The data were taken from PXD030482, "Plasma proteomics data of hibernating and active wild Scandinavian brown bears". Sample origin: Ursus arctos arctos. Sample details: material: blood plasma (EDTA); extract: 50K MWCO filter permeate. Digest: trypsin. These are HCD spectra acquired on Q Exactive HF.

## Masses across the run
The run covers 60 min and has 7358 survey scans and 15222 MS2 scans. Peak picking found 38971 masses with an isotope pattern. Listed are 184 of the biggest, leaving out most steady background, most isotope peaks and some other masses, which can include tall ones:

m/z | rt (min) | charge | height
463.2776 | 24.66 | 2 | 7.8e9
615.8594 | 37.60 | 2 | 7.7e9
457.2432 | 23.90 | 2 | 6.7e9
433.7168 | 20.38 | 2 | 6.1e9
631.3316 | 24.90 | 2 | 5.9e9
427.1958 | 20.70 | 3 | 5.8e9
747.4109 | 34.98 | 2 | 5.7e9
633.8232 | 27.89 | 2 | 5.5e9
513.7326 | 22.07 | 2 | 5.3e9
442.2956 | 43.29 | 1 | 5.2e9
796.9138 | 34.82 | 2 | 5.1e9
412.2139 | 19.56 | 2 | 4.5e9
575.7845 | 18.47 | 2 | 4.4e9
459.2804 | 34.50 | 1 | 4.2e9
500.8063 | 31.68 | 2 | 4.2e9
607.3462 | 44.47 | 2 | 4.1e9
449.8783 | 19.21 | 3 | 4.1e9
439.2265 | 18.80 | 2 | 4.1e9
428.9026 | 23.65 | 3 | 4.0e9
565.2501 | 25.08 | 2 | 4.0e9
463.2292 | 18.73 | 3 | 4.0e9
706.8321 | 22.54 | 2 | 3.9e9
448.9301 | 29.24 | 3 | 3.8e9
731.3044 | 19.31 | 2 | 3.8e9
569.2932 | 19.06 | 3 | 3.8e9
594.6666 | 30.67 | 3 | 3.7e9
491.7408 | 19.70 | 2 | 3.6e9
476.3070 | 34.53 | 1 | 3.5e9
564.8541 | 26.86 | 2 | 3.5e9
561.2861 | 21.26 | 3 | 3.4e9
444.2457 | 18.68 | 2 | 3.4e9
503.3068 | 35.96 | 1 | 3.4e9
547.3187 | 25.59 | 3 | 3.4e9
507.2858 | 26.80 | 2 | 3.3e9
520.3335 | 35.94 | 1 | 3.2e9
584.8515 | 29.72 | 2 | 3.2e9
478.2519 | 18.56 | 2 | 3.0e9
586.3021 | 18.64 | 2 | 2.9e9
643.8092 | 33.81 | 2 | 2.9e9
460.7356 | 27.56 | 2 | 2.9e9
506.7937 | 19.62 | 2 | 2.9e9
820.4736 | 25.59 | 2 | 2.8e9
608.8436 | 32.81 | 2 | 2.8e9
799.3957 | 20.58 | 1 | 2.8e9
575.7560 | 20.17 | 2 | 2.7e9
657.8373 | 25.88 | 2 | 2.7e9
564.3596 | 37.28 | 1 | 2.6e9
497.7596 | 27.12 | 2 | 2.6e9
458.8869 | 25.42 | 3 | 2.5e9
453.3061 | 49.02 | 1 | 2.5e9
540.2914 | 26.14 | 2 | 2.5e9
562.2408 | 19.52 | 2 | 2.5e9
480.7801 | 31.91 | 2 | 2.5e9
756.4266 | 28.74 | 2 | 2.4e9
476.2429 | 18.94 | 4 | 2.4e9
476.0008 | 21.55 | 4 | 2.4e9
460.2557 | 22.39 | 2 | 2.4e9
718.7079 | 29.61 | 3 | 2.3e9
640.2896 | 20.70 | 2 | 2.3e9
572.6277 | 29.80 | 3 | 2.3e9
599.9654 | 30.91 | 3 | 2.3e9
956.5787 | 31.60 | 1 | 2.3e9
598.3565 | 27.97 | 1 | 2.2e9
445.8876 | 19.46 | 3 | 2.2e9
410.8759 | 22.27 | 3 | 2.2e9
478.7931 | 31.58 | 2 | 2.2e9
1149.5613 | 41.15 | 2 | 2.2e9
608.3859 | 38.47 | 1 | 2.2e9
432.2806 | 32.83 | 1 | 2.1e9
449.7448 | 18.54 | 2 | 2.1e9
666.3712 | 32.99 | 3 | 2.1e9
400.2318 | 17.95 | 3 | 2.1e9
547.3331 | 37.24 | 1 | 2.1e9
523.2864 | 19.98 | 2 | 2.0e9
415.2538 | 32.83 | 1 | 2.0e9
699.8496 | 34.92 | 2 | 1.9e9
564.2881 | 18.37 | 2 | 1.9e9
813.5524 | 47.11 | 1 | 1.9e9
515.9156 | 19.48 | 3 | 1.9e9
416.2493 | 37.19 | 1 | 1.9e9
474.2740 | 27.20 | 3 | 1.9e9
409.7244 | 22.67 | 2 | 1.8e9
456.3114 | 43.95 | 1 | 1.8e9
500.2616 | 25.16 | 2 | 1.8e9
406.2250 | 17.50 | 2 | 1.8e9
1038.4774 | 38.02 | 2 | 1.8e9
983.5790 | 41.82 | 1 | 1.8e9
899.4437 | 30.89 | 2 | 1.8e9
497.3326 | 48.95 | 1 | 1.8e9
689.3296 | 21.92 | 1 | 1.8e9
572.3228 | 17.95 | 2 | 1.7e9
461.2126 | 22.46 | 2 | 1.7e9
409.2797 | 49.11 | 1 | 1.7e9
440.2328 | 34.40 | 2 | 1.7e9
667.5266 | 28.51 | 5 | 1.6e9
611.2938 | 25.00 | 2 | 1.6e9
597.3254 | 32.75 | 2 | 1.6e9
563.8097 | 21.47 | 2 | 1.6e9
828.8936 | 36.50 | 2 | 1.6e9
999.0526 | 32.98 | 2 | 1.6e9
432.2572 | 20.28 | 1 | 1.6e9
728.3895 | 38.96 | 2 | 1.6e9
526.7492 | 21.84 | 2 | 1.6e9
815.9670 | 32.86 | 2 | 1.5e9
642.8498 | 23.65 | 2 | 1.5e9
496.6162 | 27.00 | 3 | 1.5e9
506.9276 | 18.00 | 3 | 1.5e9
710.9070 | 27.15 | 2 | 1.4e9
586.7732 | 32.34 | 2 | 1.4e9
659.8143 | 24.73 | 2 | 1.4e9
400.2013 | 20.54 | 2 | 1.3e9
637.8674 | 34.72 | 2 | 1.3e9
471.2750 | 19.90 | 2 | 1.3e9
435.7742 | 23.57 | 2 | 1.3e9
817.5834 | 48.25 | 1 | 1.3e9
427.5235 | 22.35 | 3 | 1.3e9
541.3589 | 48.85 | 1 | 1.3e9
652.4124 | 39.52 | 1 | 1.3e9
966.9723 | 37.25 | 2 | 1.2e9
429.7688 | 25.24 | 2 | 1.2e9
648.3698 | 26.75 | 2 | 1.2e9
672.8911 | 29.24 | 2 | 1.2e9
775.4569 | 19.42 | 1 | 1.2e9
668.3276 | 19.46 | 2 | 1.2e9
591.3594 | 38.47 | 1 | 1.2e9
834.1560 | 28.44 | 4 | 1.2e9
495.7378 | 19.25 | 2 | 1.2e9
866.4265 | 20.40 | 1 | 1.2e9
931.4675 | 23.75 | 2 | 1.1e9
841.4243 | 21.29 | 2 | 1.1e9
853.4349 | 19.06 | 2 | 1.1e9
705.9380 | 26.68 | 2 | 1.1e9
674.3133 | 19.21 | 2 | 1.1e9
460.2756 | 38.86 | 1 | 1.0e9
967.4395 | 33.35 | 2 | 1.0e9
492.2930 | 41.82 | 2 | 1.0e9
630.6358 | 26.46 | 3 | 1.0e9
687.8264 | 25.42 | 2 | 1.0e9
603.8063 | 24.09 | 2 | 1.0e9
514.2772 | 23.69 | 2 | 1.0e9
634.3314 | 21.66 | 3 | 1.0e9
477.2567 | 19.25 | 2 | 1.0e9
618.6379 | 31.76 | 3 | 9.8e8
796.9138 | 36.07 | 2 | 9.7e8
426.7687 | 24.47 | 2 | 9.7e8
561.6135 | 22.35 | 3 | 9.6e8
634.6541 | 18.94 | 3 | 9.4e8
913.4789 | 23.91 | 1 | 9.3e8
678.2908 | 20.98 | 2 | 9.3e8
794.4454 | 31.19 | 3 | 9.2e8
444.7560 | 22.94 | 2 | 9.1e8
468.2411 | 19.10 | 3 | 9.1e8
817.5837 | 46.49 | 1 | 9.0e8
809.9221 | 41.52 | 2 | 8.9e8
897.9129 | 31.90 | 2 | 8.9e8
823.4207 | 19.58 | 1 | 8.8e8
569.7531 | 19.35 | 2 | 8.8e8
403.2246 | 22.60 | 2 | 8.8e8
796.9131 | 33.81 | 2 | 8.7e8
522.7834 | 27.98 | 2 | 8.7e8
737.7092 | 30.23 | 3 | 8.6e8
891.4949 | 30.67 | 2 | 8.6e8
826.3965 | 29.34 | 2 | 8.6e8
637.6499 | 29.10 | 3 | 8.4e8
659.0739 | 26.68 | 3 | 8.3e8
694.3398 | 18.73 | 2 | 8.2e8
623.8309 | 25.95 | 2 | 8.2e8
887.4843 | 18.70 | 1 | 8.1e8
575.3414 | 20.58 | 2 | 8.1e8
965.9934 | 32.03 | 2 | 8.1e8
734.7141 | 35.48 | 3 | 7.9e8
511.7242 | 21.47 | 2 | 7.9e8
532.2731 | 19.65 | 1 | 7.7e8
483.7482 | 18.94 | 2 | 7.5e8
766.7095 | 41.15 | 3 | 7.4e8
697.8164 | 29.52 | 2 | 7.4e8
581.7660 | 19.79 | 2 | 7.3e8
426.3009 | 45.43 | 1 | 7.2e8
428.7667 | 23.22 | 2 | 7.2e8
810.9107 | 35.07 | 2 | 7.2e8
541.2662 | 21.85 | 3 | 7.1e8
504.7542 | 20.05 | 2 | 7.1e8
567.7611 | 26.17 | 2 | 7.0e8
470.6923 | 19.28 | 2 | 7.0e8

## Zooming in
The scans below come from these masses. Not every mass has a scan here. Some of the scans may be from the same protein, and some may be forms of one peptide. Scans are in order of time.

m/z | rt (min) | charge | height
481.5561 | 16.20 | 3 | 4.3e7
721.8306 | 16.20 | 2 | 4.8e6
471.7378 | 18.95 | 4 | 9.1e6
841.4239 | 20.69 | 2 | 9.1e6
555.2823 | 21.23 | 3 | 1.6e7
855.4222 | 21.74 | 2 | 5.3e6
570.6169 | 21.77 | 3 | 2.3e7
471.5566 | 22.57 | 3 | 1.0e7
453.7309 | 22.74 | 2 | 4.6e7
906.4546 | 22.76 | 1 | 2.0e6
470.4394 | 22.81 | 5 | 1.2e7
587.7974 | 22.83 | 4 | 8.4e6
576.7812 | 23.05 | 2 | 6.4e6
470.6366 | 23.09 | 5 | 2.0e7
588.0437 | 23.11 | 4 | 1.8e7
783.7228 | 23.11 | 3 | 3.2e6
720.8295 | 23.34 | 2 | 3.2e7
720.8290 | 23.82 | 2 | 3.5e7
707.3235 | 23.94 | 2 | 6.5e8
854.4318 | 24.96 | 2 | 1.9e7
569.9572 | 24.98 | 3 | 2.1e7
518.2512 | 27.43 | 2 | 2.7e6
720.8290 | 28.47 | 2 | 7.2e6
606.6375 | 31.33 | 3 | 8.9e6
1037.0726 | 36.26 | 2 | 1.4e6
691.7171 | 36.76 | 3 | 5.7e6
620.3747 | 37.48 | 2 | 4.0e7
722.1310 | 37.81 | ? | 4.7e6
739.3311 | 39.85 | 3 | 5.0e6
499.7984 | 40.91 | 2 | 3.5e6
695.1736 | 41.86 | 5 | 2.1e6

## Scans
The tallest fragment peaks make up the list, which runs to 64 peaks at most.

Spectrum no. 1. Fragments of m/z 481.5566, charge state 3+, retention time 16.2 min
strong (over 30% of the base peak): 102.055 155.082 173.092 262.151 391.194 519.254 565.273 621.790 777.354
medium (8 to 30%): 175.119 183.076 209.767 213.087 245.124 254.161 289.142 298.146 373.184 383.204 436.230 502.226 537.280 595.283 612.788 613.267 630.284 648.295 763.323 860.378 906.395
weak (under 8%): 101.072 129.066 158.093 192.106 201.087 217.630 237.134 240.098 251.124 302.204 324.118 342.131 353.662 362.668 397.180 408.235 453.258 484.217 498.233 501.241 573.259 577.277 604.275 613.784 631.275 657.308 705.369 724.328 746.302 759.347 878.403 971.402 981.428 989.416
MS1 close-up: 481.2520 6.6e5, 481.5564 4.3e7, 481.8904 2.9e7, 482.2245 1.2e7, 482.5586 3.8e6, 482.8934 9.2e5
First choice: EAPREPDEQESR, very strong
Ion assignments:
175.12  y1+
262.15  y2+
391.19  y3+
519.25  y4+
648.30  y5+
763.32  y6+
860.38  y7+
989.42  y8+
573.26  y9++
621.79  y10++
657.31  y11++
201.09  b2+
158.09  y1-NH3+
245.12  y2-NH3+
373.18  y3-H2O+
501.24  y4-H2O+
502.23  y4-NH3+
251.12  y4-H2O++
630.28  y5-H2O+
631.28  y5-NH3+
746.30  y6-NH3+
971.40  y8-H2O+
612.79  y10-H2O++
183.08  b2-H2O+
436.23  b4-H2O+
565.27  b5-H2O+
777.35  b7-H2O+
906.40  b8-H2O+
102.06  a1+
173.09  a2+
213.09  PD internal
254.16  PR internal
324.12  EPD-H2O internal
342.13  EPD internal
383.20  PRE internal
498.23  REPD internal
595.28  PREPD internal
724.33  PREPDE internal
101.07  imm(Q)

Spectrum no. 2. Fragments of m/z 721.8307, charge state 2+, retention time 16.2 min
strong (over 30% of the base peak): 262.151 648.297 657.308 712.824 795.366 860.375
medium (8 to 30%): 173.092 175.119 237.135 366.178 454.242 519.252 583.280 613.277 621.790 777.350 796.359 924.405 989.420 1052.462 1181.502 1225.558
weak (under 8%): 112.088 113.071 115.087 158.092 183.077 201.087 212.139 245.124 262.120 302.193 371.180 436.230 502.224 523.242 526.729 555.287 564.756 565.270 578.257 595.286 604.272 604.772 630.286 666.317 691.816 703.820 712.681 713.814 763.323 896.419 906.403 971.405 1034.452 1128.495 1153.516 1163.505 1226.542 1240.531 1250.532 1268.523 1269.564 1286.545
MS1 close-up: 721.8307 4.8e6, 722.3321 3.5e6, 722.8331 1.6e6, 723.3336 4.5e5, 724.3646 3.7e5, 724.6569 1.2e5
Same neutral mass as scan 1, in a different charge state and at about the same time. The peaks in common include that scan's y2+, y4+, y5+, y6+, y7+, y8+, y10++ and y11++.
First choice: EAPREPDEQESR, very strong
Ion assignments:
175.12  y1+
262.15  y2+
519.25  y4+
648.30  y5+
763.32  y6+
860.38  y7+
989.42  y8+
621.79  y10++
657.31  y11++
201.09  b2+
454.24  b4+
583.28  b5+
795.37  b7+
924.41  b8+
1052.46  b9+
526.73  b9++
1181.50  b10+
158.09  y1-NH3+
245.12  y2-NH3+
502.22  y4-NH3+
630.29  y5-H2O+
971.41  y8-H2O+
1128.50  y9-NH3+
564.76  y9-NH3++
1225.56  y10-NH3+
613.28  y10-NH3++
183.08  b2-H2O+
436.23  b4-H2O+
565.27  b5-H2O+
777.35  b7-H2O+
906.40  b8-H2O+
1034.45  b9-H2O+
1163.51  b10-H2O+
1250.53  b11-H2O+
173.09  a2+
555.29  a5+
1153.52  a10+
712.82  p-H2O++
595.29  PREPD internal
112.09  imm(R-NH3)

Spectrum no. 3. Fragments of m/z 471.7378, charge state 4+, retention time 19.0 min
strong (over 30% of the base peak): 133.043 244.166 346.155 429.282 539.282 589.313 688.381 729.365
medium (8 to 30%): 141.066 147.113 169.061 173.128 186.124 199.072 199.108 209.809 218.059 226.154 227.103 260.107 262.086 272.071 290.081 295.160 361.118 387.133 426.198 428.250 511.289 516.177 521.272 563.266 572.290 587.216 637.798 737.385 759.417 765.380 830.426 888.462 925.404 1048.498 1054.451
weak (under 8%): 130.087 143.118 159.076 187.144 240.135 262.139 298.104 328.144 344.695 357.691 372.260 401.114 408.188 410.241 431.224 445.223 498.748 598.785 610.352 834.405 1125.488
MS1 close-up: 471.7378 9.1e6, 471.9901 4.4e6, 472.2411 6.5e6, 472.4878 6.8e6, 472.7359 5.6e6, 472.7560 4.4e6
First choice: VT[Dehydrated]GEKLPEC[Carbamidomethyl]EAVC[Carbamidomethyl]GKPK, weak; or VTGE[Dehydrated]KLPEC[Carbamidomethyl]EAVC[Carbamidomethyl]GKPK, very weak
Ion assignments, assuming the first:
147.11  y1+
244.17  y2+
372.26  y3+
429.28  y4+
589.31  y5+
295.16  y5++
688.38  y6+
344.70  y6++
759.42  y7+
888.46  y8+
1048.50  y9+
637.80  y11++
240.14  b3+
610.35  b6+
498.75  b9++
563.27  b10++
598.79  b11++
130.09  y1-NH3+
226.15  y2-H2O+
572.29  y5-NH3+
346.16  C[Carbamidomethyl]GK internal
361.12  C[Carbamidomethyl]EA internal
387.13  PEC[Carbamidomethyl] internal
428.25  GEKL internal
445.22  VC[Carbamidomethyl]GK internal
516.18  PEC[Carbamidomethyl]E internal
587.22  PEC[Carbamidomethyl]EA internal
133.04  imm(C(cam))

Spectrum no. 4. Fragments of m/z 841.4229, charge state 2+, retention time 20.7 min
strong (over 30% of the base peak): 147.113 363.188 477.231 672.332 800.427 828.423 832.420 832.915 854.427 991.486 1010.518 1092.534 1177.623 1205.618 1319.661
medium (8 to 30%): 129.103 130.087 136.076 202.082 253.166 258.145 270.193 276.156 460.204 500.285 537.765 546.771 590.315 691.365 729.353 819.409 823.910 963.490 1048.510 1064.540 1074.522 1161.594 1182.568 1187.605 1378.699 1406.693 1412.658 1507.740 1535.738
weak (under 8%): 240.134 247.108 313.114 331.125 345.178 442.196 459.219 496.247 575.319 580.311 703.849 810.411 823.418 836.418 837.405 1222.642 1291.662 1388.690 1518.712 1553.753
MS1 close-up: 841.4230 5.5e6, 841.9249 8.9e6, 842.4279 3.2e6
First choice: LRTEGDGVYTLNSEK, very strong
Ion assignments:
147.11  y1+
276.16  y2+
363.19  y3+
477.23  y4+
590.32  y5+
691.37  y6+
854.43  y7+
1010.52  y9+
1182.57  y11+
1412.66  y13+
270.19  b2+
500.29  b4+
672.33  b6+
729.35  b7+
828.42  b8+
991.49  b9+
496.25  b9++
1092.53  b10+
546.77  b10++
1205.62  b11+
1319.66  b12+
1406.69  b13+
703.85  b13++
1535.74  b14+
129.10  y1-H2O+
130.09  y1-NH3+
258.15  y2-H2O+
345.18  y3-H2O+
459.22  y4-H2O+
460.20  y4-NH3+
836.42  y7-H2O+
837.41  y7-NH3+
253.17  b2-NH3+
810.41  b8-H2O+
1074.52  b10-H2O+
537.77  b10-H2O++
1187.61  b11-H2O+
1388.69  b13-H2O+
1518.71  b14-NH3+
800.43  a8+
963.49  a9+
1064.54  a10+
1177.62  a11+
1291.66  a12+
1378.70  a13+
1507.74  a14+
832.42  p-H2O++
832.92  p-NH3++
202.08  NS internal
313.11  NSE-H2O internal
331.13  NSE internal
136.08  imm(Y)

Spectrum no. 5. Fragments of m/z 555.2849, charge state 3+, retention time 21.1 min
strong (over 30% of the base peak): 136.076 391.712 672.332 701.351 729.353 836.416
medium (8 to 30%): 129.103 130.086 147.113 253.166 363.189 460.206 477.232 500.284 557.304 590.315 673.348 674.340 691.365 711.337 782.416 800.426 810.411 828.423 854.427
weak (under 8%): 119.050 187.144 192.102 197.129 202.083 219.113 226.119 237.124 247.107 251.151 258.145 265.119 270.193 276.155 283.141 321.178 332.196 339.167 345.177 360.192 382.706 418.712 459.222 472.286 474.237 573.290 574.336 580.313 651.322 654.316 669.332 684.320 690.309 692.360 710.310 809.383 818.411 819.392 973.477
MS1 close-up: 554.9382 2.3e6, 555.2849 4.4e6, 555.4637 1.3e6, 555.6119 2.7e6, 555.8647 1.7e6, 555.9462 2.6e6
Relative to scan 4, this peptide measures about 18.00 Da lighter. The peaks in common include scan 4's b6+, b7+, b8+, y1+, y2+, y3+, y4+ and y5+. Moved by the same mass: scan 4's y7+ to 836.42.
First choice: LRTEGDGVYT[Dehydrated]LNSEK, moderate
Ion assignments:
147.11  y1+
276.16  y2+
363.19  y3+
477.23  y4+
590.32  y5+
673.35  y6+
836.42  y7+
418.71  y7++
270.19  b2+
500.28  b4+
557.30  b5+
672.33  b6+
729.35  b7+
828.42  b8+
129.10  y1-H2O+
130.09  y1-NH3+
258.15  y2-H2O+
345.18  y3-H2O+
459.22  y4-H2O+
460.21  y4-NH3+
573.29  y5-NH3+
818.41  y7-H2O+
819.39  y7-NH3+
253.17  b2-NH3+
654.32  b6-H2O+
711.34  b7-H2O+
810.41  b8-H2O+
973.48  b9-H2O+
472.29  a4+
800.43  a8+
197.13  T[Dehydrated]L internal
202.08  NS internal
219.11  YT[Dehydrated]-CO internal
247.11  YT[Dehydrated] internal
360.19  YT[Dehydrated]L internal
474.24  YT[Dehydrated]LN internal
136.08  imm(Y)

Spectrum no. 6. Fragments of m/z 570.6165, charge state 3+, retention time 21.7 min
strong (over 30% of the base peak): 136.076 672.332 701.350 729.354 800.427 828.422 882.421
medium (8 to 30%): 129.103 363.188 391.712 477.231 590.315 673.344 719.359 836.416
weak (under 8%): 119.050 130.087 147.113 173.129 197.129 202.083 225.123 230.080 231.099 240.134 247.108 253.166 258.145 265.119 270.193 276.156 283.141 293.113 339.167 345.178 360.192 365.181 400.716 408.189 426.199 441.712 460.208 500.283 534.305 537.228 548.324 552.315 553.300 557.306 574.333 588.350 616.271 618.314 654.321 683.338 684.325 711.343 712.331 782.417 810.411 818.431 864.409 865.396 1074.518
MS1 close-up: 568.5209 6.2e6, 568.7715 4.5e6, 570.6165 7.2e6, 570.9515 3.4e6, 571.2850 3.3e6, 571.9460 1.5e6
Relative to scan 4, this peptide measures about 28.00 Da heavier. Shared peaks include that scan's b6+, b7+, b8+, y1+, y2+, y3+, y4+ and y5+. Moved by the same mass: that scan's y6+ to 719.36, y7+ to 882.42.
First choice: LRTEGDGVYT[Formyl]LNSEK, strong
Ion assignments:
147.11  y1+
276.16  y2+
363.19  y3+
477.23  y4+
590.32  y5+
719.36  y6+
882.42  y7+
441.71  y7++
270.19  b2+
500.28  b4+
557.31  b5+
672.33  b6+
729.35  b7+
365.18  b7++
828.42  b8+
129.10  y1-H2O+
130.09  y1-NH3+
258.15  y2-H2O+
345.18  y3-H2O+
460.21  y4-NH3+
701.35  y6-H2O+
864.41  y7-H2O+
865.40  y7-NH3+
253.17  b2-NH3+
654.32  b6-H2O+
711.34  b7-H2O+
712.33  b7-NH3+
810.41  b8-H2O+
800.43  a8+
202.08  NS internal
230.08  GDG internal
231.10  TE internal
265.12  YT[Formyl]-CO internal
293.11  YT[Formyl] internal
136.08  imm(Y)

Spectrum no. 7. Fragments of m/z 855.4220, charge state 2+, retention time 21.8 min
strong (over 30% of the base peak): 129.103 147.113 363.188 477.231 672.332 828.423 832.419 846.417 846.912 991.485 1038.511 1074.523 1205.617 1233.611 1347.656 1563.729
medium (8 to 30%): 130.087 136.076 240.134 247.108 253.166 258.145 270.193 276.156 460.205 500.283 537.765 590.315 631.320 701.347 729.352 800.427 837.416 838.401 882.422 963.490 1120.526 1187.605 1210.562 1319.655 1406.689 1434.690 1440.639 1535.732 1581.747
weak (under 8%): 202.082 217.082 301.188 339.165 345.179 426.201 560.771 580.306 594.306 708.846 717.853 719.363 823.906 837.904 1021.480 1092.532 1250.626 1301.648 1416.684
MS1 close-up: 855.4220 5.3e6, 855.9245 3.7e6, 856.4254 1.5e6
The same neutral mass as scan 6, in a different charge state and at about the same time. Recurring here: scan 6's b8+, y1+, y2+, y3+, y4+, y5+, y6+ and y7+.
First choice: LRTEGDGVYT[Formyl]LNSEK, strong
Ion assignments:
147.11  y1+
276.16  y2+
363.19  y3+
477.23  y4+
590.32  y5+
719.36  y6+
882.42  y7+
1038.51  y9+
1210.56  y11+
1440.64  y13+
270.19  b2+
500.28  b4+
672.33  b6+
729.35  b7+
828.42  b8+
991.49  b9+
1120.53  b10+
560.77  b10++
1233.61  b11+
1347.66  b12+
1434.69  b13+
717.85  b13++
1563.73  b14+
129.10  y1-H2O+
130.09  y1-NH3+
258.15  y2-H2O+
345.18  y3-H2O+
460.21  y4-NH3+
701.35  y6-H2O+
1021.48  y9-NH3+
253.17  b2-NH3+
1416.68  b13-H2O+
708.85  b13-H2O++
800.43  a8+
963.49  a9+
1092.53  a10+
1205.62  a11+
1319.66  a12+
1406.69  a13+
1535.73  a14+
846.42  p-H2O++
846.91  p-NH3++
202.08  NS internal
217.08  SE internal
136.08  imm(Y)

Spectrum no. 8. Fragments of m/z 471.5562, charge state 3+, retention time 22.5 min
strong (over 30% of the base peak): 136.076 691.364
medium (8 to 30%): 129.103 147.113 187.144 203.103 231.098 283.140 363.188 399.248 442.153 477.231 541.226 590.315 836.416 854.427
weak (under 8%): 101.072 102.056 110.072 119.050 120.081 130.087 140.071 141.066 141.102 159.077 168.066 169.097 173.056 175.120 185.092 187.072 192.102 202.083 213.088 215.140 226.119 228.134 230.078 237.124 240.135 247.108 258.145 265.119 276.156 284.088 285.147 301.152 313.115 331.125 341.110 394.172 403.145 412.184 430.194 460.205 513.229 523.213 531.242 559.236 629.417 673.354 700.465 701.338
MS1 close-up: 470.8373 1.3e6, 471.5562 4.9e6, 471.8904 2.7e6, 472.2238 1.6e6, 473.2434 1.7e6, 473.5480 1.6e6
Relative to scan 4, the neutral mass is about 269.18 Da lighter. Recurring here: that scan's y1+, y2+, y3+, y4+, y5+, y6+ and y7+. Shifted by that mass: that scan's b4+ to 231.10 (b2+ here), b6+ to 403.15 (b4+ here), b8+ to 559.24 (b6+ here).
First choice: TEGDGVYTLNSEK, very strong
Ion assignments:
147.11  y1+
276.16  y2+
363.19  y3+
477.23  y4+
590.32  y5+
691.36  y6+
854.43  y7+
231.10  b2+
403.15  b4+
559.24  b6+
129.10  y1-H2O+
130.09  y1-NH3+
258.15  y2-H2O+
460.21  y4-NH3+
673.35  y6-H2O+
836.42  y7-H2O+
213.09  b2-H2O+
442.15  b5-H2O+
541.23  b6-H2O+
203.10  a2+
531.24  a6+
159.08  EG-CO internal
173.06  GD internal
187.07  EG internal
187.14  TL-CO internal
202.08  NS internal
215.14  TL internal
228.13  LN internal
230.08  GDG internal
237.12  YT-CO internal
247.11  YT-H2O internal
265.12  YT internal
313.12  NSE-H2O internal
331.13  NSE internal
102.06  imm(E)
136.08  imm(Y)

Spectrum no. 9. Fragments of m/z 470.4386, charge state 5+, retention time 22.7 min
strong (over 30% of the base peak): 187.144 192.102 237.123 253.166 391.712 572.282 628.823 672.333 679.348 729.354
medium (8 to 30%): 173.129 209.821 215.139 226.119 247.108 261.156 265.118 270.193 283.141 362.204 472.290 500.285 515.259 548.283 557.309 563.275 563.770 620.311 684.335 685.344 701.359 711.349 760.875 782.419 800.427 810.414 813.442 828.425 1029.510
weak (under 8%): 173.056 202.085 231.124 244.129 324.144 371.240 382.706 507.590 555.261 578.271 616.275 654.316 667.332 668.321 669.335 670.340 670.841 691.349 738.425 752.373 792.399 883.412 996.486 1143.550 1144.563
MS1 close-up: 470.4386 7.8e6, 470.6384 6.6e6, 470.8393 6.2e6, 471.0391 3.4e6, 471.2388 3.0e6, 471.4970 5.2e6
Compared with scan 4, this peptide measures about 666.33 Da heavier. Recurring here: scan 4's b2+, b4+, b6+, b7+ and b8+. Moved by the same mass: that scan's y1+ to 813.44 (y6+ here), y3+ to 1029.51 (y8+ here), y4+ to 1143.55 (y9+ here).
First choice: LRTEGDGVYTLNSEKHWTNK, very strong
Ion assignments:
261.16  y2+
362.20  y3+
548.28  y4+
685.34  y5+
813.44  y6+
1029.51  y8+
515.26  y8++
1143.55  y9+
572.28  y9++
628.82  y10++
679.35  y11++
760.88  y12++
507.59  y12+++
810.41  y13++
270.19  b2+
371.24  b3+
500.29  b4+
557.31  b5+
672.33  b6+
729.35  b7+
828.43  b8+
244.13  y2-NH3+
667.33  y5-H2O+
668.32  y5-NH3+
563.28  y9-H2O++
563.77  y9-NH3++
620.31  y10-NH3++
670.34  y11-H2O++
670.84  y11-NH3++
752.37  y12-NH3++
253.17  b2-NH3+
654.32  b6-H2O+
711.35  b7-H2O+
472.29  a4+
701.36  a7+
800.43  a8+
173.06  GD internal
187.14  TL-CO internal
215.14  TL internal
237.12  YT-CO internal
247.11  YT-H2O internal
265.12  YT internal
324.14  HW internal
1144.56  y9+ iso1

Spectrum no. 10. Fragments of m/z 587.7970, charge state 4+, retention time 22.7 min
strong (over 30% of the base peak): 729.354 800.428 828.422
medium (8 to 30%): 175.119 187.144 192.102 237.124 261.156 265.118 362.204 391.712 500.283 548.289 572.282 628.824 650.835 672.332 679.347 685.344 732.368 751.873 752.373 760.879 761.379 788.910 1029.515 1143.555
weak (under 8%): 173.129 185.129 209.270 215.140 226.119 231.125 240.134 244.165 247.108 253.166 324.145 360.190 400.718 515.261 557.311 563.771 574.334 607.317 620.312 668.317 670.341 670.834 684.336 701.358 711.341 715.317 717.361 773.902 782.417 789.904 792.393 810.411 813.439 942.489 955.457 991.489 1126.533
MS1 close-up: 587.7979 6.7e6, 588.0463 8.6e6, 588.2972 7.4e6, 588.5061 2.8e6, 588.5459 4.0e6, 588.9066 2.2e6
The same neutral mass as scan 9, in a different charge state and at about the same time. The peaks in common include that scan's y8+, y8++, y9+, y9++, y10++, y11++, y12++ and y13++.
First choice: LRTEGDGVYTLNSEKHWTNK, very strong
Ion assignments:
261.16  y2+
362.20  y3+
548.29  y4+
685.34  y5+
813.44  y6+
942.49  y7+
1029.52  y8+
515.26  y8++
1143.56  y9+
572.28  y9++
628.82  y10++
679.35  y11++
760.88  y12++
810.41  y13++
500.28  b4+
557.31  b5+
672.33  b6+
729.35  b7+
828.42  b8+
991.49  b9+
668.32  y5-NH3+
1126.53  y9-NH3+
563.77  y9-NH3++
620.31  y10-NH3++
670.34  y11-H2O++
670.83  y11-NH3++
751.87  y12-H2O++
752.37  y12-NH3++
253.17  b2-NH3+
711.34  b7-H2O+
701.36  a7+
800.43  a8+
187.14  TL-CO internal
215.14  TL internal
237.12  YT-CO internal
247.11  YT-H2O internal
265.12  YT internal
324.15  HW internal
761.38  y12++ iso1

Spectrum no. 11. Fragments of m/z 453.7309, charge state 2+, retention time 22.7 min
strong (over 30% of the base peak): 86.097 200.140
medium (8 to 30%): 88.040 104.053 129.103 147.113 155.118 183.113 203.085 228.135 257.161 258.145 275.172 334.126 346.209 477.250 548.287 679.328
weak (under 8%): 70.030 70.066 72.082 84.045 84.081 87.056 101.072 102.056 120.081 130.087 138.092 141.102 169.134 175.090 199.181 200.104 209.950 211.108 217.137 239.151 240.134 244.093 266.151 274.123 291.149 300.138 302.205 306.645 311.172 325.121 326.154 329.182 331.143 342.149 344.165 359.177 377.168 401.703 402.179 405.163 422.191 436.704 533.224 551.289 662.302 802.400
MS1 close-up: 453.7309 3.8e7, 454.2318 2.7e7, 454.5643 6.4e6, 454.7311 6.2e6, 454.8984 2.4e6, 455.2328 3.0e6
First choice: NLMAMAQK, very strong
Ion assignments:
147.11  y1+
275.17  y2+
346.21  y3+
477.25  y4+
548.29  y5+
679.33  y6+
228.14  b2+
359.18  b3+
129.10  y1-H2O+
130.09  y1-NH3+
257.16  y2-H2O+
258.15  y2-NH3+
329.18  y3-NH3+
662.30  y6-NH3+
211.11  b2-NH3+
342.15  b3-NH3+
87.06  a1+
200.14  a2+
175.09  MA-CO internal
200.10  AQ internal
203.09  MA internal
274.12  AMA internal
331.14  MAQ internal
334.13  MAM internal
402.18  AMAQ internal
405.16  MAMA internal
84.05  imm(Q-NH3)
84.08  imm(K-NH3)
86.10  imm(L/I)
101.07  imm(Q)
104.05  imm(M)

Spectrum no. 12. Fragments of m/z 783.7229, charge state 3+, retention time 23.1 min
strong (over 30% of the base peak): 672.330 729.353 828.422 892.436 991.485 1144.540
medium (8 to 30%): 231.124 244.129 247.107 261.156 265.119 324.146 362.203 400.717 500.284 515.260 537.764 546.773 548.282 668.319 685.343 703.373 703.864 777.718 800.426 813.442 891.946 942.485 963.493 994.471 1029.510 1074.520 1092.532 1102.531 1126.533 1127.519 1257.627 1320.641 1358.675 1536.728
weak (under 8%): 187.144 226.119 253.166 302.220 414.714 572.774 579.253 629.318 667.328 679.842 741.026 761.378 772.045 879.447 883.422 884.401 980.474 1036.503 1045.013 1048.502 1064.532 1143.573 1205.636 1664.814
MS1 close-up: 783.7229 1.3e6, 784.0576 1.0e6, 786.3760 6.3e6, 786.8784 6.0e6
Against scan 10, this peptide measures about 0.99 Da heavier. Shared peaks include that scan's y2+, y3+, y4+, y5+, y6+, y7+, y8+ and y8++. Shifted by that mass, divided by the ion's charge: that scan's y9+ to 1144.54, y9++ to 572.77, y10++ to 629.32, y11++ to 679.84, y12++ to 761.38.
First choice: LRTEGDGVYTLN[Deamidated]SEKHWTNK, very strong
Ion assignments:
261.16  y2+
362.20  y3+
548.28  y4+
685.34  y5+
813.44  y6+
942.49  y7+
1029.51  y8+
515.26  y8++
1144.54  y9+
572.77  y9++
1257.63  y10+
629.32  y10++
1358.68  y11+
679.84  y11++
761.38  y12++
500.28  b4+
672.33  b6+
729.35  b7+
828.42  b8+
414.71  b8++
991.49  b9+
1092.53  b10+
546.77  b10++
1205.64  b11+
1320.64  b12+
1536.73  b14+
1664.81  b15+
994.47  b17++
1045.01  b18++
244.13  y2-NH3+
667.33  y5-H2O+
668.32  y5-NH3+
1126.53  y9-H2O+
1127.52  y9-NH3+
253.17  b2-NH3+
1074.52  b10-H2O+
537.76  b10-H2O++
892.44  b16-H2O++
1036.50  b18-NH3++
800.43  a8+
963.49  a9+
1064.53  a10+
777.72  p-H2O+++
247.11  YT-H2O internal
265.12  YT internal
324.15  HW internal

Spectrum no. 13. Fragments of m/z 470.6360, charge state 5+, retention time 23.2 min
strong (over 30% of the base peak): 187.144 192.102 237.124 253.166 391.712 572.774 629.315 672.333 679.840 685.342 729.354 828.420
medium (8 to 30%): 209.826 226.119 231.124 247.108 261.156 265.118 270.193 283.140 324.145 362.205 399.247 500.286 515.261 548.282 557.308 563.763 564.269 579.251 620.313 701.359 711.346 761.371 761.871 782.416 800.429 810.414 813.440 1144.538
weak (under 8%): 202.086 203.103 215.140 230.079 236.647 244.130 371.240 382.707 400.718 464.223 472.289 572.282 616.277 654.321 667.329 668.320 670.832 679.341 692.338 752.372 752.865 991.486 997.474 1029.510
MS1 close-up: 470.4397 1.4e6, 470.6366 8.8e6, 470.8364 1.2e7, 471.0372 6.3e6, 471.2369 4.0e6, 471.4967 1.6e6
Same neutral mass as scan 12, in a different charge state and at about the same time. Recurring here: scan 12's y6+, y8+, y8++, y9+, y9++, y10++, y11++ and y12++.
First choice: LRTEGDGVYTLN[Deamidated]SEKHWTNK, very strong
Ion assignments:
261.16  y2+
362.21  y3+
548.28  y4+
685.34  y5+
813.44  y6+
1029.51  y8+
515.26  y8++
1144.54  y9+
572.77  y9++
629.32  y10++
679.84  y11++
761.37  y12++
270.19  b2+
371.24  b3+
500.29  b4+
557.31  b5+
672.33  b6+
729.35  b7+
828.42  b8+
991.49  b9+
244.13  y2-NH3+
667.33  y5-H2O+
668.32  y5-NH3+
563.76  y9-H2O++
620.31  y10-H2O++
670.83  y11-H2O++
752.37  y12-H2O++
752.87  y12-NH3++
253.17  b2-NH3+
654.32  b6-H2O+
711.35  b7-H2O+
810.41  b8-H2O+
472.29  a4+
701.36  a7+
800.43  a8+
187.14  TL-CO internal
215.14  TL internal
230.08  GDG internal
237.12  YT-CO internal
247.11  YT-H2O internal
265.12  YT internal
324.15  HW internal
564.27  y9-H2O++ iso1
761.87  y12++ iso1

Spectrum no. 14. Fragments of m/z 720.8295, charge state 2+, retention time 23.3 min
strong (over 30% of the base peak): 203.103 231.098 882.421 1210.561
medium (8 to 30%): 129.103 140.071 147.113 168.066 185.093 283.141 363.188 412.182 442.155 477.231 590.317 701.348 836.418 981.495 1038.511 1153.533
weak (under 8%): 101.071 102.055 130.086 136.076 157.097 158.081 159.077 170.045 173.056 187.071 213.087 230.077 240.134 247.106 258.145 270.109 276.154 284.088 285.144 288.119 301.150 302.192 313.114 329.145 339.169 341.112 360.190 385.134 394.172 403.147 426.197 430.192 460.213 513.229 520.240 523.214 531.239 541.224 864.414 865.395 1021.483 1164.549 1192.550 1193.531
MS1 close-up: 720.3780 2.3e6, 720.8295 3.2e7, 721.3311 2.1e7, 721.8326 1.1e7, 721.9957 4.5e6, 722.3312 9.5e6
Against scan 8, the neutral mass is about 28.00 Da heavier. Shared peaks include that scan's b2+, b4+, y1+, y2+, y3+, y4+ and y5+. Moved by the same mass: that scan's y7+ to 882.42.
First choice: TEGDGVYT[Formyl]LNSEK, strong
Ion assignments:
147.11  y1+
276.15  y2+
363.19  y3+
477.23  y4+
590.32  y5+
882.42  y7+
981.50  y8+
1038.51  y9+
1153.53  y10+
1210.56  y11+
231.10  b2+
288.12  b3+
403.15  b4+
129.10  y1-H2O+
130.09  y1-NH3+
258.15  y2-H2O+
701.35  y6-H2O+
864.41  y7-H2O+
865.40  y7-NH3+
1021.48  y9-NH3+
1192.55  y11-H2O+
1193.53  y11-NH3+
213.09  b2-H2O+
270.11  b3-H2O+
385.13  b4-H2O+
442.16  b5-H2O+
541.22  b6-H2O+
203.10  a2+
157.10  GV internal
159.08  EG-CO internal
173.06  GD internal
187.07  EG internal
230.08  GDG internal
329.15  GDGV internal
520.24  YT[Formyl]LN internal
102.06  imm(E)
136.08  imm(Y)

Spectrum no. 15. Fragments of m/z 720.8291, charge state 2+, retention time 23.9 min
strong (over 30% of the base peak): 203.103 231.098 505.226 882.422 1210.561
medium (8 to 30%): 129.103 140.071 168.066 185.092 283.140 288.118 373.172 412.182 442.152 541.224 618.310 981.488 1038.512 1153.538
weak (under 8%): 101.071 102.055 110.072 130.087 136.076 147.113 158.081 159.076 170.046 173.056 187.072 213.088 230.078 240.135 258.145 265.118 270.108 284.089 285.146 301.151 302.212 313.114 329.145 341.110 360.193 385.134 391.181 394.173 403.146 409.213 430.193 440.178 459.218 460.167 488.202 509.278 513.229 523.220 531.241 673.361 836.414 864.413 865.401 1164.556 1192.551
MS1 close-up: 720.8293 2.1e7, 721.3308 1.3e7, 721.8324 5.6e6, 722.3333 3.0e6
Same precursor as scan 14. A modification may sit on another residue here, which would move the fragments between the two sites. Shared peaks include that scan's b3+, b4+, y1+, y7+, y8+, y9+, y10+ and y11+.
First choice: TEGDGVYTLNS[Formyl]EK, strong
Ion assignments:
147.11  y1+
391.18  y3+
505.23  y4+
618.31  y5+
882.42  y7+
981.49  y8+
1038.51  y9+
1153.54  y10+
1210.56  y11+
231.10  b2+
288.12  b3+
403.15  b4+
460.17  b5+
129.10  y1-H2O+
130.09  y1-NH3+
258.15  y2-H2O+
373.17  y3-H2O+
488.20  y4-NH3+
864.41  y7-H2O+
865.40  y7-NH3+
1192.55  y11-H2O+
213.09  b2-H2O+
270.11  b3-H2O+
385.13  b4-H2O+
442.15  b5-H2O+
541.22  b6-H2O+
203.10  a2+
159.08  EG-CO internal
173.06  GD internal
187.07  EG internal
230.08  NS[Formyl] internal
265.12  YT internal
329.15  GDGV internal
102.06  imm(E)
136.08  imm(Y)

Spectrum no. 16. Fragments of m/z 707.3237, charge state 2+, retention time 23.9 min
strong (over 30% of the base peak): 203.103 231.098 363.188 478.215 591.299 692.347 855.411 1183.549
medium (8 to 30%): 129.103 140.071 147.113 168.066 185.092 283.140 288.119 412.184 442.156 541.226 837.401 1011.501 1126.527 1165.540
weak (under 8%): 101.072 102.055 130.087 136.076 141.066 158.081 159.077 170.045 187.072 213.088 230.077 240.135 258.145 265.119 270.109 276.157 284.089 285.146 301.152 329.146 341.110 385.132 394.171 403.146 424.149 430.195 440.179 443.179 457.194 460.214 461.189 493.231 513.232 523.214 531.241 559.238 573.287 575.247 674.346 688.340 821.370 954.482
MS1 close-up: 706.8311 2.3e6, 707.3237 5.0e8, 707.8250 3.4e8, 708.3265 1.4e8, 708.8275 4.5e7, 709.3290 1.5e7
Against scan 8, this peptide measures about 0.99 Da heavier. Recurring here: that scan's b2+, b4+, b6+, y1+, y2+ and y3+. Moved by the same mass: scan 8's y4+ to 478.22, y5+ to 591.30, y6+ to 692.35, y7+ to 855.41.
First choice: TEGDGVYTLN[Deamidated]SEK, very strong
Ion assignments:
147.11  y1+
276.16  y2+
363.19  y3+
478.22  y4+
591.30  y5+
692.35  y6+
855.41  y7+
954.48  y8+
1011.50  y9+
1126.53  y10+
1183.55  y11+
231.10  b2+
288.12  b3+
403.15  b4+
559.24  b6+
129.10  y1-H2O+
130.09  y1-NH3+
258.15  y2-H2O+
461.19  y4-NH3+
573.29  y5-H2O+
837.40  y7-H2O+
1165.54  y11-H2O+
213.09  b2-H2O+
270.11  b3-H2O+
385.13  b4-H2O+
442.16  b5-H2O+
541.23  b6-H2O+
203.10  a2+
531.24  a6+
159.08  EG-CO internal
187.07  EG internal
230.08  GDG internal
265.12  YT internal
329.15  GDGV internal
493.23  YTLN[Deamidated] internal
102.06  imm(E)
136.08  imm(Y)

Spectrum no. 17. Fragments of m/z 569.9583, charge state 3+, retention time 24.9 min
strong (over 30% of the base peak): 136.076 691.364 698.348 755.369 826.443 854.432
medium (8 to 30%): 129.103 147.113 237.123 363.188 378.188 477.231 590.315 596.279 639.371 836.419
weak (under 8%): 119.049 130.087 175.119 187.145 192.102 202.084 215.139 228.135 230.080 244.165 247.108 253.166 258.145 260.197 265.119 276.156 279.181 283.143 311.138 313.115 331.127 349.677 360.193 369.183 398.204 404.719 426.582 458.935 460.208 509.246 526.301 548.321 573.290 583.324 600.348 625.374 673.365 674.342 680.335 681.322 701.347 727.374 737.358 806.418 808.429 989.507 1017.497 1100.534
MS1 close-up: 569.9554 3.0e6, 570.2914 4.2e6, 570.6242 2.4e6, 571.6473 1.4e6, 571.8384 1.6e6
Relative to scan 4, this peptide measures about 26.02 Da heavier. Recurring here: that scan's y1+, y2+, y3+, y4+, y5+ and y6+. Moved by the same mass: scan 4's b4+ to 526.30, b6+ to 698.35, b7+ to 755.37, b8+ to 854.43, b9+ to 1017.50.
First choice: [Delta:H(2)C(2)]-LRTEGDGVYTLNSEK, strong
Ion assignments:
147.11  y1+
276.16  y2+
363.19  y3+
477.23  y4+
590.32  y5+
691.36  y6+
526.30  b4+
583.32  b5+
698.35  b6+
349.68  b6++
755.37  b7+
378.19  b7++
854.43  b8+
1017.50  b9+
129.10  y1-H2O+
130.09  y1-NH3+
258.15  y2-H2O+
460.21  y4-NH3+
573.29  y5-NH3+
674.34  y6-NH3+
279.18  b2-NH3+
680.34  b6-H2O+
681.32  b6-NH3+
737.36  b7-H2O+
369.18  b7-H2O++
836.42  b8-H2O+
1100.53  b10-H2O+
727.37  a7+
826.44  a8+
989.51  a9+
187.15  TL-CO internal
202.08  NS internal
215.14  TL internal
228.14  LN internal
230.08  GDG internal
237.12  YT-CO internal
247.11  YT-H2O internal
265.12  YT internal
313.12  NSE-H2O internal
331.13  NSE internal
136.08  imm(Y)

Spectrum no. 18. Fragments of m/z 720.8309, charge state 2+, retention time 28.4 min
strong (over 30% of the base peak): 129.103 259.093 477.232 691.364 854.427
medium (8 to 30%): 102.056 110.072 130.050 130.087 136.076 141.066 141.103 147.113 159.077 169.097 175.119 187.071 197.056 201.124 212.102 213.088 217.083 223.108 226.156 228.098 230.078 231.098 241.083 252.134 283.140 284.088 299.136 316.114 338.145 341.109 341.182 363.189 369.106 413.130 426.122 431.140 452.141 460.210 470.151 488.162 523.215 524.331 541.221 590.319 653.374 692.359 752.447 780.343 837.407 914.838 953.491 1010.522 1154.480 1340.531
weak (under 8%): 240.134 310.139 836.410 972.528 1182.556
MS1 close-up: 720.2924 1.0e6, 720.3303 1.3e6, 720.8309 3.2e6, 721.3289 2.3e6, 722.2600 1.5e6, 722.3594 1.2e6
The same precursor as scan 14, but 5 min later. A modification may sit on another residue here, which would move the fragments between the two sites. The peaks in common include scan 14's y1+, y3+, y4+ and y5+.
First choice: [Formyl]-TEGDGVYTLNSEK, moderate; or T[Formyl]EGDGVYTLNSEK, very weak
Ion assignments, assuming the first:
147.11  y1+
363.19  y3+
477.23  y4+
590.32  y5+
691.36  y6+
854.43  y7+
953.49  y8+
1010.52  y9+
1182.56  y11+
130.05  b1+
259.09  b2+
316.11  b3+
431.14  b4+
488.16  b5+
129.10  y1-H2O+
130.09  y1-NH3+
460.21  y4-NH3+
836.41  y7-H2O+
837.41  y7-NH3+
241.08  b2-H2O+
413.13  b4-H2O+
470.15  b5-H2O+
102.06  a1+
231.10  a2+
159.08  EG-CO internal
187.07  EG internal
217.08  SE internal
230.08  GDG internal
136.08  imm(Y)

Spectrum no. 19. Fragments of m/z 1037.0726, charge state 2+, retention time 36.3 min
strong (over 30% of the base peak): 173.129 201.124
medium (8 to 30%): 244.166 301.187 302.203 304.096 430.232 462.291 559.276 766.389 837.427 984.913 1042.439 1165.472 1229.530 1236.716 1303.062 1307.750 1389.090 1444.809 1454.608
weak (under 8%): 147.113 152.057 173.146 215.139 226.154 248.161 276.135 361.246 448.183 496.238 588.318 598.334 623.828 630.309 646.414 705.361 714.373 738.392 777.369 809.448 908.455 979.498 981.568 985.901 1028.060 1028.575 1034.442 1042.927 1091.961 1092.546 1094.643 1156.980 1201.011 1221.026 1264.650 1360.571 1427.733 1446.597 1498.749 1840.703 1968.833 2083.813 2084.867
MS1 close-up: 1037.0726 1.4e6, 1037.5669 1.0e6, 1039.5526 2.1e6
First choice: ASAGTLGAHAAAITAYALTLTK, very strong
Ion assignments:
147.11  y1+
248.16  y2+
361.25  y3+
462.29  y4+
646.41  y6+
981.57  y9+
1094.64  y10+
1236.72  y12+
1307.75  y13+
1444.81  y14+
766.39  b9+
837.43  b10+
908.46  b11+
979.50  b12+
1264.65  b15+
1427.73  b16+
714.37  b16++
1498.75  b17+
588.32  b14-H2O++
623.83  b15-H2O++
705.36  b16-H2O++
738.39  a9+
1028.06  p-H2O++
1028.58  p-NH3++

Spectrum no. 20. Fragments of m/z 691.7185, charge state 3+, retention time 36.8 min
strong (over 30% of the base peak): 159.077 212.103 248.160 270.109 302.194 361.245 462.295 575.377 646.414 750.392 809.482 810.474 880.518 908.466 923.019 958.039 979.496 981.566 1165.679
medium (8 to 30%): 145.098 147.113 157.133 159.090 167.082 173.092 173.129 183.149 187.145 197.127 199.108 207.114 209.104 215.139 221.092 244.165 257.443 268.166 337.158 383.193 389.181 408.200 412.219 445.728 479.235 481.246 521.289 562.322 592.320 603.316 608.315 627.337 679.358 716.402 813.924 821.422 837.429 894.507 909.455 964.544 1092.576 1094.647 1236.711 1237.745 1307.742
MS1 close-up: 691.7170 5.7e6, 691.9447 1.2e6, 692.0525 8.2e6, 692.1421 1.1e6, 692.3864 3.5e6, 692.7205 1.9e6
The same neutral mass as scan 19, in a different charge state. Recurring here: that scan's y2+, y3+, y4+, y6+, y9+, y10+, y12+ and y13+.
First choice: ASAGTLGAHAAAITAYALTLTK, very strong
Ion assignments:
147.11  y1+
248.16  y2+
361.25  y3+
462.30  y4+
575.38  y5+
646.41  y6+
809.48  y7+
880.52  y8+
981.57  y9+
1094.65  y10+
1165.68  y11+
1236.71  y12+
1307.74  y13+
958.04  y20++
159.08  b2+
837.43  b10+
908.47  b11+
979.50  b12+
1092.58  b13+
964.54  y9-NH3+
212.10  b3-H2O+
445.73  b11-H2O++
481.25  b12-H2O++
145.10  TA-CO internal
173.09  TA internal
187.15  TL-CO internal
197.13  TL-H2O internal
209.10  AH internal
215.14  TL internal

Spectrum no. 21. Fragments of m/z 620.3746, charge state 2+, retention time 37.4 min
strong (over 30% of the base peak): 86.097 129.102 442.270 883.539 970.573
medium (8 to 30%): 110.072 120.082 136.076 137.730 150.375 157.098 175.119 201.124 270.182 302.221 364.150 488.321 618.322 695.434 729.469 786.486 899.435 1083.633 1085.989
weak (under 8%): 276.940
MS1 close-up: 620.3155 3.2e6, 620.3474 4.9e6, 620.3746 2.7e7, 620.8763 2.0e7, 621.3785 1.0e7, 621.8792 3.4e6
First choice: GVLSPGGLASLLR, very strong
Ion assignments:
175.12  y1+
488.32  y4+
729.47  y7+
786.49  y8+
883.54  y9+
442.27  y9++
970.57  y10+
157.10  b2+
270.18  b3+
129.10  a2+
201.12  LS internal
86.10  imm(L/I)

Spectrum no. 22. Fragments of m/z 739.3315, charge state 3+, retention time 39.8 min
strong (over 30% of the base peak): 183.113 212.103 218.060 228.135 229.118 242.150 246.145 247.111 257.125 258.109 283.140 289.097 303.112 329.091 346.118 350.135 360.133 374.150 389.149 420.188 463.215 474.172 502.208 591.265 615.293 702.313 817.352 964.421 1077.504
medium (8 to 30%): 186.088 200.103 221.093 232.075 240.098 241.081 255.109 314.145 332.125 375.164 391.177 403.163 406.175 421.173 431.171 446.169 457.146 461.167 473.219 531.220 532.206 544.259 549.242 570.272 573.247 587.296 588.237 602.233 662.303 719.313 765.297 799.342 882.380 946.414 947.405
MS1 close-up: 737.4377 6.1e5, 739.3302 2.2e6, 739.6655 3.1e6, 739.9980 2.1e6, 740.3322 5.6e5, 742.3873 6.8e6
First choice: AAC[Carbamidomethyl]AQLSDFLQEYGAQGC[Carbamidomethyl]QV, very strong
Ion assignments:
246.15  y2+
406.18  y3+
719.31  y7+
882.38  y8+
303.11  b3+
374.15  b4+
502.21  b5+
615.29  b6+
817.35  b8+
964.42  b9+
1077.50  b10+
228.14  y2-H2O+
229.12  y2-NH3+
389.15  y3-NH3+
446.17  y4-NH3+
799.34  b8-H2O+
946.41  b9-H2O+
587.30  a6+
186.09  QG internal
200.10  AQ internal
218.06  GC[Carbamidomethyl] internal
221.09  YG internal
232.08  AC[Carbamidomethyl] internal
240.10  QE-H2O internal
242.15  QL internal
257.13  GAQ internal
258.11  QE internal
289.10  C[Carbamidomethyl]Q internal
314.15  GAQG internal
332.13  SDF-H2O internal
346.12  QGC[Carbamidomethyl] internal
350.14  SDF internal
360.13  C[Carbamidomethyl]AQ internal
403.16  QEY-H2O internal
420.19  YGAQ internal
421.17  QEY internal
431.17  AC[Carbamidomethyl]AQ internal
473.22  C[Carbamidomethyl]AQL internal

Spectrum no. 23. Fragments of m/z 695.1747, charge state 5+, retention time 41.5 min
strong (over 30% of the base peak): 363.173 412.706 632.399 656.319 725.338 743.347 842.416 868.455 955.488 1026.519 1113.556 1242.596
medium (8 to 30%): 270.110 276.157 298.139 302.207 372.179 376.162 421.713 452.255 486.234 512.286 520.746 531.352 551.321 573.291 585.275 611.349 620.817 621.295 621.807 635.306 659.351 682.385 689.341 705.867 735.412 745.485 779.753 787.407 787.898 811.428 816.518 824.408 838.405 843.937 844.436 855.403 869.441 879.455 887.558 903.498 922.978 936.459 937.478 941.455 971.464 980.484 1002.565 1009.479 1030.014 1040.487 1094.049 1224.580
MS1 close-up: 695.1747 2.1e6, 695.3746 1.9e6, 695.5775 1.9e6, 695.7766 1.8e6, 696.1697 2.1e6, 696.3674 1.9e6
First choice: LHLQTAAPAVVALGAVDSALYAVGGSSHRPLNMGK, strong
Ion assignments:
659.35  y6+
620.82  y12++
705.87  y14++
787.41  y15++
843.94  y16++
879.46  y17++
922.98  y18++
980.48  y19++
1030.01  y20++
1094.05  y22++
735.41  b7+
903.50  b9+
452.26  b9++
1002.57  b10+
551.32  b11++
844.44  y16++ iso1
Likely co-fragmented peptide: HAFTGAASVESASGEAVHVEK (3+, m/z 695.34): y2+ 276.16, b6+ 585.28, y5+ 611.35, y6+ 682.39, b8+ 743.35, y7+ 811.43, b9+ 842.42, y8+ 868.46, y10+ 1026.52, y11+ 1113.56, y12+ 1242.60

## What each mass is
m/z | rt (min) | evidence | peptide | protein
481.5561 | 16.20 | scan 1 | EAPREPDEQESR | C4A
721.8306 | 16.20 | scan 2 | EAPREPDEQESR | C4A
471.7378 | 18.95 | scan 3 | VT[Dehydrated]GEKLPEC[Carbamidomethyl]EAVC[Carbamidomethyl]GKPK (site uncertain) | Haptoglobin (A0A452S2W8)
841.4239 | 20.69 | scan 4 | LRTEGDGVYTLNSEK | Haptoglobin (A0A452S2W8)
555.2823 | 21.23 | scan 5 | LRTEGDGVYT[Dehydrated]LNSEK (uncertain) | Haptoglobin (A0A452S2W8), if the peptide is right
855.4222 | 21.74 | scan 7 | LRTEGDGVYT[Formyl]LNSEK | Haptoglobin (A0A452S2W8)
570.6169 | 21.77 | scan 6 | LRTEGDGVYT[Formyl]LNSEK | Haptoglobin (A0A452S2W8)
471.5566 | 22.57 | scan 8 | TEGDGVYTLNSEK | Haptoglobin (A0A452S2W8)
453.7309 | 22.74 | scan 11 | NLMAMAQK | C4A
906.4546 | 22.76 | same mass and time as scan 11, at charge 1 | NLMAMAQK | C4A
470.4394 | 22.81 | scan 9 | LRTEGDGVYTLNSEKHWTNK | Haptoglobin (A0A452S2W8)
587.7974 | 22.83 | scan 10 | LRTEGDGVYTLNSEKHWTNK | Haptoglobin (A0A452S2W8)
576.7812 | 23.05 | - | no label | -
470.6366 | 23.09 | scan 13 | LRTEGDGVYTLN[Deamidated]SEKHWTNK | Haptoglobin (A0A452S2W8)
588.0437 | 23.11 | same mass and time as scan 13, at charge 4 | LRTEGDGVYTLN[Deamidated]SEKHWTNK | Haptoglobin (A0A452S2W8)
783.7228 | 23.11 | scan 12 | LRTEGDGVYTLN[Deamidated]SEKHWTNK | Haptoglobin (A0A452S2W8)
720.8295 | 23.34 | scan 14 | TEGDGVYT[Formyl]LNSEK | Haptoglobin (A0A452S2W8)
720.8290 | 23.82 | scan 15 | TEGDGVYTLNS[Formyl]EK | Haptoglobin (A0A452S2W8)
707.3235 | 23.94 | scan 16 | TEGDGVYTLN[Deamidated]SEK | Haptoglobin (A0A452S2W8)
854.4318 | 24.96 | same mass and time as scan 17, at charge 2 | [Delta:H(2)C(2)]-LRTEGDGVYTLNSEK | Haptoglobin (A0A452S2W8)
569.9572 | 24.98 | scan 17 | [Delta:H(2)C(2)]-LRTEGDGVYTLNSEK | Haptoglobin (A0A452S2W8)
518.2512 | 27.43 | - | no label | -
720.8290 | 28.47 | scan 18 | [Formyl]-TEGDGVYTLNSEK (site uncertain) | Haptoglobin (A0A452S2W8)
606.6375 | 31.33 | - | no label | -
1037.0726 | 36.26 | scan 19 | ASAGTLGAHAAAITAYALTLTK | C4A
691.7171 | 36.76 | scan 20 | ASAGTLGAHAAAITAYALTLTK | C4A
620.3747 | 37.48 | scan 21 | GVLSPGGLASLLR | C4A
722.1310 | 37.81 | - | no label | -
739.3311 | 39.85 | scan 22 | AAC[Carbamidomethyl]AQLSDFLQEYGAQGC[Carbamidomethyl]QV | C4A
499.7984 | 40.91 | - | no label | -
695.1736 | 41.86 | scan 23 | LHLQTAAPAVVALGAVDSALYAVGGSSHRPLNMGK | C4A

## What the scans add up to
- Scans 1, 2, 11, 19, 20, 21, 22 and 23: 6 peptides of Complement C4-A isoform X1 (C4A, A0A8M1H0V4, Ursus maritimus). These scans cover residues 588-622, 991-1003, 1181-1202, 1214-1221, 1452-1463 and 1723-1742 of its 1742 residues.
- Scans 3, 4, 6, 7, 8, 9, 10, 12, 13, 14, 15, 16, 17 and 18: 4 peptides of Haptoglobin (A0A452S2W8, Ursus americanus). These scans cover residues 57-93 of its 346 residues. Scan 5 may belong here too.